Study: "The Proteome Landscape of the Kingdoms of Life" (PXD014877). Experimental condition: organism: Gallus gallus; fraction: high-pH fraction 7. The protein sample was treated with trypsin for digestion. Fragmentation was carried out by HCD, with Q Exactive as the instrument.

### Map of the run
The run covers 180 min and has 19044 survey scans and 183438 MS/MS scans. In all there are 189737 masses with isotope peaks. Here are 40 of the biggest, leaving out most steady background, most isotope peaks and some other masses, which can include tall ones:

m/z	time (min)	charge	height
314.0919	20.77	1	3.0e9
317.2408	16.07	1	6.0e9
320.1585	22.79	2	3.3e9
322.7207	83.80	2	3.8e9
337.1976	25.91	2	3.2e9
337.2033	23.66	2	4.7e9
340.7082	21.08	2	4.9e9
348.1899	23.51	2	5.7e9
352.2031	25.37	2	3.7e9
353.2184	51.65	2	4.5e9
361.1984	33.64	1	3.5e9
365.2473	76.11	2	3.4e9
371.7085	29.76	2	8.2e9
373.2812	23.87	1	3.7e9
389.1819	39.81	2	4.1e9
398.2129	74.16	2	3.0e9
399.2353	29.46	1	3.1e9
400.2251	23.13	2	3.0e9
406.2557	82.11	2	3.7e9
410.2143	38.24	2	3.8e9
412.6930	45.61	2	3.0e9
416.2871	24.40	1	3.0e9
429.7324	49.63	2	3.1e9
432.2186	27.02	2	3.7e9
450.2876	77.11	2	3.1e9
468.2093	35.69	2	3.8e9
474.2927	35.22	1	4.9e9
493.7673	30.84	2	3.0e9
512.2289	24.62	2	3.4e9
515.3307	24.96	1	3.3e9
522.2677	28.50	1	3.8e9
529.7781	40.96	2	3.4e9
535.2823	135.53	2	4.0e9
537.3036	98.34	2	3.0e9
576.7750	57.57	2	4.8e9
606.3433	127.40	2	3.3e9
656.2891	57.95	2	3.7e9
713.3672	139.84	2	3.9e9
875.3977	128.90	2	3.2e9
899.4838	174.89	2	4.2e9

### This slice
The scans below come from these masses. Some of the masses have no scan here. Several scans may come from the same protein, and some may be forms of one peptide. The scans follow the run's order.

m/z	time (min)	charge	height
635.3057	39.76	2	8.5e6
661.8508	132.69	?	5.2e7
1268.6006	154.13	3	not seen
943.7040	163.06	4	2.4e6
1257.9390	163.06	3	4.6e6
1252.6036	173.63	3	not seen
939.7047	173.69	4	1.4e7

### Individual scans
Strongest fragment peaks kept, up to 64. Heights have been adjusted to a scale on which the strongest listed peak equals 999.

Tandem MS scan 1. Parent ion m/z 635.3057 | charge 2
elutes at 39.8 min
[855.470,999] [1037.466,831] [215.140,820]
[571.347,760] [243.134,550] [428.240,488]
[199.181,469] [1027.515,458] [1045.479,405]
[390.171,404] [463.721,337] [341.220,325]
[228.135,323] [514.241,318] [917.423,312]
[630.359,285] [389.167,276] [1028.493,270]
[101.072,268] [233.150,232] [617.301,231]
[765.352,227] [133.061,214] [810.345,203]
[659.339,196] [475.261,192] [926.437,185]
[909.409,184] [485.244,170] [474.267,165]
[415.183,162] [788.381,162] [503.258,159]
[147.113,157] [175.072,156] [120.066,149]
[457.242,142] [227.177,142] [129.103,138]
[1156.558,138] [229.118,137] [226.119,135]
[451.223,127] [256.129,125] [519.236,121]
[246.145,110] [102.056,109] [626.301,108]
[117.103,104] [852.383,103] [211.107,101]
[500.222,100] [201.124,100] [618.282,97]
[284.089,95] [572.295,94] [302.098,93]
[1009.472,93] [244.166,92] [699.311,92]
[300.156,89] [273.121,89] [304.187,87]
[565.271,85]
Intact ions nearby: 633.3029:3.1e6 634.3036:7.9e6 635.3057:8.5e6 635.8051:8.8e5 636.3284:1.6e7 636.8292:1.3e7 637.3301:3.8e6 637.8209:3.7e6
Best match: VQAEHAESGQLT, almost certain, 99%
Source protein: T-complex protein 1 subunit zeta (CCT6, Q5ZJ54)
Peaks accounted for: 101.07 imm(Q), 102.06 y_1-H2O, 120.07 y_1, 211.11 b_2-NH3, 215.14 y_2-H2O, 228.14 b_2, 233.15 y_2, 273.12 internal SGQ, 519.24 b_10^2+, 565.27 b_5, 626.30 prec-H2O^2+, 765.35 b_7, 852.38 b_8, 909.41 b_9, 1009.47 a_10, 1037.47 b_10

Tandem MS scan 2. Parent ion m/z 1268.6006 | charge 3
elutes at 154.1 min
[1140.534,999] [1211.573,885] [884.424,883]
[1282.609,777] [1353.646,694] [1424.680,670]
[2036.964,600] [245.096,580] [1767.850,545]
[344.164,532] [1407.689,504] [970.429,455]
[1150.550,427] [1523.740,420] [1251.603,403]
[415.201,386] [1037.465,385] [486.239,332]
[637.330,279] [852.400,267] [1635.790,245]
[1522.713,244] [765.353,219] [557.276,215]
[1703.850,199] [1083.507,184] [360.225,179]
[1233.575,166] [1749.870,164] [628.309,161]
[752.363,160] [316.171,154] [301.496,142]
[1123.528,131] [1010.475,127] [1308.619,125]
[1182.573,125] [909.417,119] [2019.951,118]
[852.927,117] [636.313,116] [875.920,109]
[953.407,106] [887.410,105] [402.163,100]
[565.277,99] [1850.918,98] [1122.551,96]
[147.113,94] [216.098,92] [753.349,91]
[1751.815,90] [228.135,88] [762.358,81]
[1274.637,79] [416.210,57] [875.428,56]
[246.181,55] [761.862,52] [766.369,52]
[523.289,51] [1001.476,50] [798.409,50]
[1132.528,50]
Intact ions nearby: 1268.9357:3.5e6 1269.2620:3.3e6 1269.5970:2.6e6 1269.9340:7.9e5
Relative to scan 1, the neutral mass is about 2534.18 Da heavier. Recurring here: scan 1's b_2, b_5, b_7, b_8, b_9 and b_10.
Best match: VQAEHAESGQLTGVDLNTGEPM[+15.9949]VAAAAGIW[+31.9898]DNYNVK, highly likely, 90%
Source protein: T-complex protein 1 subunit zeta (CCT6, Q5ZJ54)
Peaks accounted for: 147.11 y_1, 216.10 internal NT, 228.14 b_2, 245.10 internal PM[+15.9949], 246.18 y_2, 344.16 internal PM[+15.9949]V, 360.23 y_3, 402.16 internal ESGQ, 415.20 internal PM[+15.9949]VA, 486.24 internal PM[+15.9949]VAA, 523.29 y_4, 557.28 internal PM[+15.9949]VAAA, 565.28 b_5, 636.31 b_6, 637.33 y_5, 752.36 y_6, 753.35 b_15-NH3^2+, 761.86 b_15^2+, 762.36 b_15^2+ 13C, 765.35 b_7, 852.40 b_8, 875.43 b_17^2+, 875.92 y_16-NH3^2+, 884.42 y_16^2+, 909.42 b_9, 953.41 y_7-NH3, 970.43 y_7, 1010.48 b_20-NH3^2+, 1037.47 b_10, 1083.51 y_8, 1122.55 a_11, 1132.53 b_11-H2O, 1140.53 y_9, 1150.55 b_11, 1211.57 y_10, 1233.58 b_12-H2O, 1251.60 b_12, 1282.61 y_11, 1308.62 b_13, 1353.65 y_12, 1407.69 b_14, 1424.68 y_13, 1522.71 b_15, 1523.74 y_14, 1635.79 b_16, 1703.85 y_16-CH4SO, 1749.87 b_17, 1767.85 y_16, 1850.92 b_18, 2019.95 b_20-NH3, 2036.96 b_20

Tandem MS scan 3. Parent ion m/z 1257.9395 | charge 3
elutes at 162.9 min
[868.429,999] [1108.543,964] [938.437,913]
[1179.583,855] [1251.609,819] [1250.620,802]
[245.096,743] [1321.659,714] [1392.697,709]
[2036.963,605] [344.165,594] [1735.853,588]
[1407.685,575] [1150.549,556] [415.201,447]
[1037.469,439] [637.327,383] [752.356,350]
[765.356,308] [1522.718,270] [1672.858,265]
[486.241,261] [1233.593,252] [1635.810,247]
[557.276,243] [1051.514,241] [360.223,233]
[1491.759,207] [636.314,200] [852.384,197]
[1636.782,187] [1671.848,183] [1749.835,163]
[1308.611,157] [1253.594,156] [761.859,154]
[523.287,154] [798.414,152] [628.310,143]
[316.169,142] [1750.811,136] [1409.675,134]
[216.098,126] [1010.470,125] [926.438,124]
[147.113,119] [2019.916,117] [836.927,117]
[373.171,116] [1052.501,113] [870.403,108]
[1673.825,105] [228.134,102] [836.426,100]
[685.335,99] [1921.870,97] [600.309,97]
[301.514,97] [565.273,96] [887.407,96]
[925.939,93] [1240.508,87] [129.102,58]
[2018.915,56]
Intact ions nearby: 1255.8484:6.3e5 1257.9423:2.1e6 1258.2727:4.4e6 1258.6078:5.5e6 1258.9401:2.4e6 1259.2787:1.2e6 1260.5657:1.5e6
Compared with scan 2, this peptide measures about 31.98 Da lighter. Shared peaks include scan 2's b_16, b_17, b_20, y_1, y_3, y_4, y_5 and y_6. Moved by the same mass: that scan's y_7 to 938.44, y_8 to 1051.51, y_9 to 1108.54, y_10 to 1179.58, y_11 to 1250.62.
Best match: VQAEHAESGQLTGVDLNTGEPM[+15.9949]VAAAAGIWDNYNVK, almost certain, 99%
Source protein: T-complex protein 1 subunit zeta (CCT6, Q5ZJ54)
Peaks accounted for: 129.10 y_1-H2O, 147.11 y_1, 216.10 internal NT, 228.13 b_2, 245.10 internal PM[+15.9949], 344.17 internal PM[+15.9949]V, 360.22 y_3, 373.17 internal TGVD, 415.20 internal PM[+15.9949]VA, 486.24 internal PM[+15.9949]VAA, 523.29 y_4, 557.28 internal PM[+15.9949]VAAA, 565.27 b_5, 636.31 b_6, 637.33 y_5, 752.36 y_6, 761.86 b_15^2+, 765.36 b_7, 836.43 y_16-CH4SO^2+, 836.93 y_16-CH4SO^2+ 13C, 852.38 b_8, 868.43 y_16^2+, 925.94 b_18^2+, 926.44 b_18^2+ 13C, 938.44 y_7, 1010.47 b_20-NH3^2+, 1037.47 b_10, 1051.51 y_8, 1108.54 y_9, 1150.55 b_11, 1179.58 y_10, 1233.59 b_12-H2O, 1250.62 y_11, 1251.61 b_12, 1308.61 b_13, 1321.66 y_12, 1392.70 y_13, 1407.69 b_14, 1491.76 y_14, 1522.72 b_15, 1635.81 b_16, 1671.85 y_16-CH4SO, 1672.86 y_16-CH4SO 13C, 1735.85 y_16, 1749.84 b_17, 2018.92 b_20-H2O, 2019.92 b_20-NH3, 2036.96 b_20

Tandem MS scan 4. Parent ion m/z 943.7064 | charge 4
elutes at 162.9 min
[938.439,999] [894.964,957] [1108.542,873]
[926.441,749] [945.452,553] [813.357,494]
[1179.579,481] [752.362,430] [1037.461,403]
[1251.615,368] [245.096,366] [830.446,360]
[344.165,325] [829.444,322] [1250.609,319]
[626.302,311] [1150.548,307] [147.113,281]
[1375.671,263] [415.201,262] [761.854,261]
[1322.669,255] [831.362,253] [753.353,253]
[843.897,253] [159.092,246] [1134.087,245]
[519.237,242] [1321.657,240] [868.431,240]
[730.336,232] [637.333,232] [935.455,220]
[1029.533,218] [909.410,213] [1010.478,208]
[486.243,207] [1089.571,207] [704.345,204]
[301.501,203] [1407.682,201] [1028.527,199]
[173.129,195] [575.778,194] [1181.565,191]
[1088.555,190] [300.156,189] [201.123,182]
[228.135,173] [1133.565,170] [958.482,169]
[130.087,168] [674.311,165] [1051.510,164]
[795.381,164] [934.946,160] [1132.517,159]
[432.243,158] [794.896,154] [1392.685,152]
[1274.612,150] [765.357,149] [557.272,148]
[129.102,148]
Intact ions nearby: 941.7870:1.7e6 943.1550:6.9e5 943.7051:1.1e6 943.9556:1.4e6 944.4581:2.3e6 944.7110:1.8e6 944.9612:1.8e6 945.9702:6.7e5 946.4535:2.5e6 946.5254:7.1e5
Same neutral mass as scan 3, in a different charge state and at about the same time. The peaks in common include that scan's y_7, y_8, y_9, y_10, y_11, y_12, y_13 and y_16^2+.
Best match: VQAEHAESGQLTGVDLNTGEPM[+15.9949]VAAAAGIWDNYNVK, almost certain, 99%
Source protein: T-complex protein 1 subunit zeta (CCT6, Q5ZJ54)
Peaks accounted for: 129.10 y_1-H2O, 130.09 y_1-NH3, 147.11 y_1, 159.09 imm(W), 228.14 b_2, 245.10 internal PM[+15.9949], 344.17 internal PM[+15.9949]V, 415.20 internal PM[+15.9949]VA, 519.24 b_10^2+, 557.27 internal PM[+15.9949]VAAA, 575.78 b_11^2+, 626.30 b_12^2+, 637.33 y_5, 704.35 b_14^2+, 752.36 y_6, 753.35 b_15-NH3^2+, 761.85 b_15^2+, 765.36 b_7, 868.43 y_16^2+, 909.41 b_9, 938.44 y_7, 945.45 b_19-H2O^2+, 1010.48 b_20-NH3^2+, 1037.46 b_10, 1051.51 y_8, 1108.54 y_9, 1132.52 b_11-H2O, 1150.55 b_11, 1179.58 y_10, 1181.57 b_23-H2O^2+, 1250.61 y_11, 1251.62 b_12, 1321.66 y_12, 1322.67 y_12 13C, 1375.67 y_13-NH3, 1392.69 y_13, 1407.68 b_14

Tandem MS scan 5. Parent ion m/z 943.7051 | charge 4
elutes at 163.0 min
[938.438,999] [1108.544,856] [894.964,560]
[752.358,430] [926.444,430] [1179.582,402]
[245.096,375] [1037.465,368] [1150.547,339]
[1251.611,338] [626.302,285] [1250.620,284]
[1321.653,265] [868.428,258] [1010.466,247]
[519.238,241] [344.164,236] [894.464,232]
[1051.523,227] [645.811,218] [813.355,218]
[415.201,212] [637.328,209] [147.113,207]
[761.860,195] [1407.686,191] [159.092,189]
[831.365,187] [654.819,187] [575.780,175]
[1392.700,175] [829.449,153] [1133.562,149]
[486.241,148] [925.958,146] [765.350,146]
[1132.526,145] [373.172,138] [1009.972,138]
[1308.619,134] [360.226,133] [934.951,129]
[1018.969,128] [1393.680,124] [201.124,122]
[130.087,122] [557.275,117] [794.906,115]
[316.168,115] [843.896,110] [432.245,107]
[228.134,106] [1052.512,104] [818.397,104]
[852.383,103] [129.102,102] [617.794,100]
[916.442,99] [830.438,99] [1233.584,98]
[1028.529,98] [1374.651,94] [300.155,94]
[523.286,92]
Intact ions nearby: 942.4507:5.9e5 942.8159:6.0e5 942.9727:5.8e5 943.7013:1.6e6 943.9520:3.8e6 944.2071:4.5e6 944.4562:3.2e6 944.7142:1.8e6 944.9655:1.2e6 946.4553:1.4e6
The same precursor as scan 4 and at about the same time. The peaks in common include that scan's y_7, y_8, y_9, y_10, y_11, y_12, y_13 and y_16^2+.
Best match: VQAEHAESGQLTGVDLNTGEPM[+15.9949]VAAAAGIWDNYNVK, almost certain, 99%
Source protein: T-complex protein 1 subunit zeta (CCT6, Q5ZJ54)
Peaks accounted for: 129.10 y_1-H2O, 130.09 y_1-NH3, 147.11 y_1, 159.09 imm(W), 228.13 b_2, 245.10 internal PM[+15.9949], 344.16 internal PM[+15.9949]V, 360.23 y_3, 373.17 internal TGVD, 415.20 internal IWD, 486.24 internal PM[+15.9949]VAA, 519.24 b_10^2+, 523.29 y_4, 557.28 internal PM[+15.9949]VAAA, 575.78 b_11^2+, 617.79 b_12-NH3^2+, 626.30 b_12^2+, 637.33 y_5, 645.81 b_13-H2O^2+, 654.82 b_13^2+, 752.36 y_6, 761.86 b_15^2+, 765.35 b_7, 818.40 b_16^2+, 852.38 b_8, 868.43 y_16^2+, 925.96 b_18^2+, 938.44 y_7, 1009.97 b_20-H2O^2+, 1010.47 b_20-NH3^2+, 1018.97 b_20^2+, 1037.47 b_10, 1051.52 y_8, 1108.54 y_9, 1132.53 b_11-H2O, 1150.55 b_11, 1179.58 y_10, 1233.58 b_12-H2O, 1250.62 y_11, 1251.61 b_12, 1308.62 b_13, 1321.65 y_12, 1392.70 y_13, 1407.69 b_14

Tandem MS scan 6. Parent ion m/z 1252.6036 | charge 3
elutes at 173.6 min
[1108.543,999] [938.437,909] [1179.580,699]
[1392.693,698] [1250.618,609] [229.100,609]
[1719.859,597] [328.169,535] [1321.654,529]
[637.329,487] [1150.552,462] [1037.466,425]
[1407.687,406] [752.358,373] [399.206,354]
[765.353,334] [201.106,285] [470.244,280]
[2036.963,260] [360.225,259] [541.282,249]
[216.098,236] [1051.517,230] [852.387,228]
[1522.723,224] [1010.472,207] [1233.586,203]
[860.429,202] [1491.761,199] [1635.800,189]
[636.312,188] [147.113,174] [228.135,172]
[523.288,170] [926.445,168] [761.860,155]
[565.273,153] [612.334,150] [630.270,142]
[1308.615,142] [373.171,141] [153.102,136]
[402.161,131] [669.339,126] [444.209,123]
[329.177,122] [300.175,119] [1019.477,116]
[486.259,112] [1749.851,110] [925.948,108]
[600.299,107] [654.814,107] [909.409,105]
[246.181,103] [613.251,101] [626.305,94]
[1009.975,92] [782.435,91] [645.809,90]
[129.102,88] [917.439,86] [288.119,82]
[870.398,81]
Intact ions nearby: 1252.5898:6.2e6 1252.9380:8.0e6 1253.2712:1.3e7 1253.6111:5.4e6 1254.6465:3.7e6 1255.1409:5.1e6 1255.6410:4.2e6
Compared with scan 5, the neutral mass is about 16.00 Da lighter. The peaks in common include that scan's y_6, y_7, y_8, y_9, y_10, y_11, y_12 and y_13. Moved by the same mass, divided by the ion's charge: scan 5's y_16^2+ to 860.43.
Best match: VQAEHAESGQLTGVDLNTGEPMVAAAAGIWDNYNVK, almost certain, 99%
Source protein: T-complex protein 1 subunit zeta (CCT6, Q5ZJ54)
Peaks accounted for: 129.10 y_1-H2O, 147.11 y_1, 201.11 internal PM-CO, 216.10 internal NT, 228.14 b_2, 229.10 internal PM, 246.18 y_2, 288.12 internal AES, 328.17 internal PMV, 360.23 y_3, 373.17 internal TGVD, 399.21 internal PMVA, 402.16 internal ESGQ, 444.21 internal DLNT, 470.24 internal PMVAA, 523.29 y_4, 541.28 internal PMVAAA, 565.27 b_5, 626.31 b_12^2+, 636.31 b_6, 637.33 y_5, 645.81 b_13-H2O^2+, 654.81 b_13^2+, 752.36 y_6, 761.86 b_15^2+, 765.35 b_7, 852.39 b_8, 860.43 y_16^2+, 909.41 b_9, 917.44 b_18-NH3^2+, 925.95 b_18^2+, 926.45 b_18^2+ 13C, 938.44 y_7, 1009.98 b_20-H2O^2+, 1010.47 b_20-NH3^2+, 1037.47 b_10, 1051.52 y_8, 1108.54 y_9, 1150.55 b_11, 1179.58 y_10, 1233.59 b_12-H2O, 1250.62 y_11, 1308.62 b_13, 1321.65 y_12, 1392.69 y_13, 1407.69 b_14, 1491.76 y_14, 1522.72 b_15, 1635.80 b_16, 1719.86 y_16, 1749.85 b_17, 2036.96 b_20

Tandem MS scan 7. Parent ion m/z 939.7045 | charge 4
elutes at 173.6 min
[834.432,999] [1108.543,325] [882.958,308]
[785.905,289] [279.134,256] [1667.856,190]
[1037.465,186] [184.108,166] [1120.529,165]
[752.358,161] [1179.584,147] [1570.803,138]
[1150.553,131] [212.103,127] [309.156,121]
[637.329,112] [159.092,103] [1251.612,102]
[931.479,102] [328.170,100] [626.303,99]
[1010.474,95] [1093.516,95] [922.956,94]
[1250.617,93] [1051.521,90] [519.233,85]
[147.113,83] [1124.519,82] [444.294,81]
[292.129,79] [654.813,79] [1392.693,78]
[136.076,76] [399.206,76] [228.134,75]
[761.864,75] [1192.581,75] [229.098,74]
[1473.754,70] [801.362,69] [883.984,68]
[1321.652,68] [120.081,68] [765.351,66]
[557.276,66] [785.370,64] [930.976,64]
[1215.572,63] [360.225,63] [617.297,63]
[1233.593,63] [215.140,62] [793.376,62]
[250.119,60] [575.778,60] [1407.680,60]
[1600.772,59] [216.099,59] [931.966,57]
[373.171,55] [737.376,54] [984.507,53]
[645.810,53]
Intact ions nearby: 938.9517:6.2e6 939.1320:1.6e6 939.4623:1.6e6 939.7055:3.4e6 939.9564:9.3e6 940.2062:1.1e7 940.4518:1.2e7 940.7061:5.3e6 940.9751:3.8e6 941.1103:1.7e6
The same neutral mass as scan 6, at another charge and at about the same time. Recurring here: that scan's y_5, y_6, y_8, y_9, y_10, y_11, y_12 and y_13.
Best match: VQAEHAESGQLTGVDLNTGEPMVAAAAGIWDNYNVK, almost certain, 99%
Source protein: T-complex protein 1 subunit zeta (CCT6, Q5ZJ54)
Peaks accounted for: 136.08 imm(Y), 147.11 y_1, 159.09 imm(W), 215.14 internal LT, 216.10 internal NT, 228.13 b_2, 229.10 internal PM, 328.17 internal PMV, 360.23 y_3, 373.17 internal TGVD, 399.21 internal PMVA, 519.23 b_10^2+, 575.78 b_11^2+, 617.30 b_12-H2O^2+, 626.30 b_12^2+, 637.33 y_5, 645.81 b_13-H2O^2+, 654.81 b_13^2+, 737.38 y_14-H2O^2+, 752.36 y_6, 761.86 b_15^2+, 765.35 b_7, 1010.47 b_20-NH3^2+, 1037.47 b_10, 1051.52 y_8, 1108.54 y_9, 1124.52 b_22-NH3^2+, 1150.55 b_11, 1179.58 y_10, 1233.59 b_12-H2O, 1250.62 y_11, 1251.61 y_11 13C, 1321.65 y_12, 1392.69 y_13, 1407.68 b_14, 1473.75 y_14-H2O

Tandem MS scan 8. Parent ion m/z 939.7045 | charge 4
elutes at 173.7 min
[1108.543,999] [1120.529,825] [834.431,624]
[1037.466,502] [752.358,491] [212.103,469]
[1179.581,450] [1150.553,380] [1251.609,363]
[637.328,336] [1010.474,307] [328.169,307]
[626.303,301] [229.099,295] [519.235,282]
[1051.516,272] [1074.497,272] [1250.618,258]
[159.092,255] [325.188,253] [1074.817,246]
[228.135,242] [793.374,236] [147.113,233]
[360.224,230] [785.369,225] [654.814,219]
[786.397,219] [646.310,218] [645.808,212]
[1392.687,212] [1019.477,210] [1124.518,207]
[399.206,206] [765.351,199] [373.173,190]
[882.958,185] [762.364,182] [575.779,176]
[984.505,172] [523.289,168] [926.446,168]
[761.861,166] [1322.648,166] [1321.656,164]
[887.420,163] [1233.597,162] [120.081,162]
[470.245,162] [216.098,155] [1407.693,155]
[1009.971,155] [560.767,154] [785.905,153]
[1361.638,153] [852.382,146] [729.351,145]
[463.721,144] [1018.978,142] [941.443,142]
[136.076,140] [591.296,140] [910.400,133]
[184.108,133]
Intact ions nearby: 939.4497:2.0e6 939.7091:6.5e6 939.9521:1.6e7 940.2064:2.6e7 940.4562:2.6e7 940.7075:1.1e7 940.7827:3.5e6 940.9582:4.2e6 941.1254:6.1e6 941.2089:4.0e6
Same precursor as scan 7 and at about the same time. The peaks in common include scan 7's y_5, y_6, y_8, y_9, y_10, y_11, y_12 and y_13.
Best match: VQAEHAESGQLTGVDLNTGEPMVAAAAGIWDNYNVK, almost certain, 99%
Source protein: T-complex protein 1 subunit zeta (CCT6, Q5ZJ54)
Peaks accounted for: 136.08 imm(Y), 147.11 y_1, 159.09 imm(W), 216.10 internal NT, 228.14 b_2, 229.10 internal PM, 328.17 internal PMV, 360.22 y_3, 373.17 internal TGVD, 399.21 internal PMVA, 470.25 internal PMVAA, 519.24 b_10^2+, 523.29 y_4, 575.78 b_11^2+, 626.30 b_12^2+, 637.33 y_5, 645.81 b_13-H2O^2+, 646.31 b_13-H2O^2+ 13C, 654.81 b_13^2+, 752.36 y_6, 761.86 b_15^2+, 762.36 b_15^2+ 13C, 765.35 b_7, 852.38 b_8, 1009.97 b_20-H2O^2+, 1010.47 b_20-NH3^2+, 1018.98 b_20^2+, 1019.48 b_20^2+ 13C, 1037.47 b_10, 1051.52 y_8, 1108.54 y_9, 1124.52 b_22-NH3^2+, 1150.55 b_11, 1179.58 y_10, 1233.60 b_12-H2O, 1250.62 y_11, 1251.61 b_12, 1321.66 y_12, 1322.65 y_12 13C, 1392.69 y_13, 1407.69 b_14

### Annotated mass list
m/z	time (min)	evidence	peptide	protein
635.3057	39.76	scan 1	VQAEHAESGQLT	CCT6
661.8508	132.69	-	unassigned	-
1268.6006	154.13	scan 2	VQAEHAESGQLTGVDLNTGEPM[+15.9949]VAAAAGIW[+31.9898]DNYNVK	CCT6
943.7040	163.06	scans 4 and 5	VQAEHAESGQLTGVDLNTGEPM[+15.9949]VAAAAGIWDNYNVK	CCT6
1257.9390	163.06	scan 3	VQAEHAESGQLTGVDLNTGEPM[+15.9949]VAAAAGIWDNYNVK	CCT6
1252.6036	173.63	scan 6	VQAEHAESGQLTGVDLNTGEPMVAAAAGIWDNYNVK	CCT6
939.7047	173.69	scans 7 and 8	VQAEHAESGQLTGVDLNTGEPMVAAAAGIWDNYNVK	CCT6

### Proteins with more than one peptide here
- Scans 1, 2, 3, 4, 5, 6, 7 and 8: 2 peptides of T-complex protein 1 subunit zeta (CCT6, Q5ZJ54). These scans cover residues 465-500 of its 530 residues.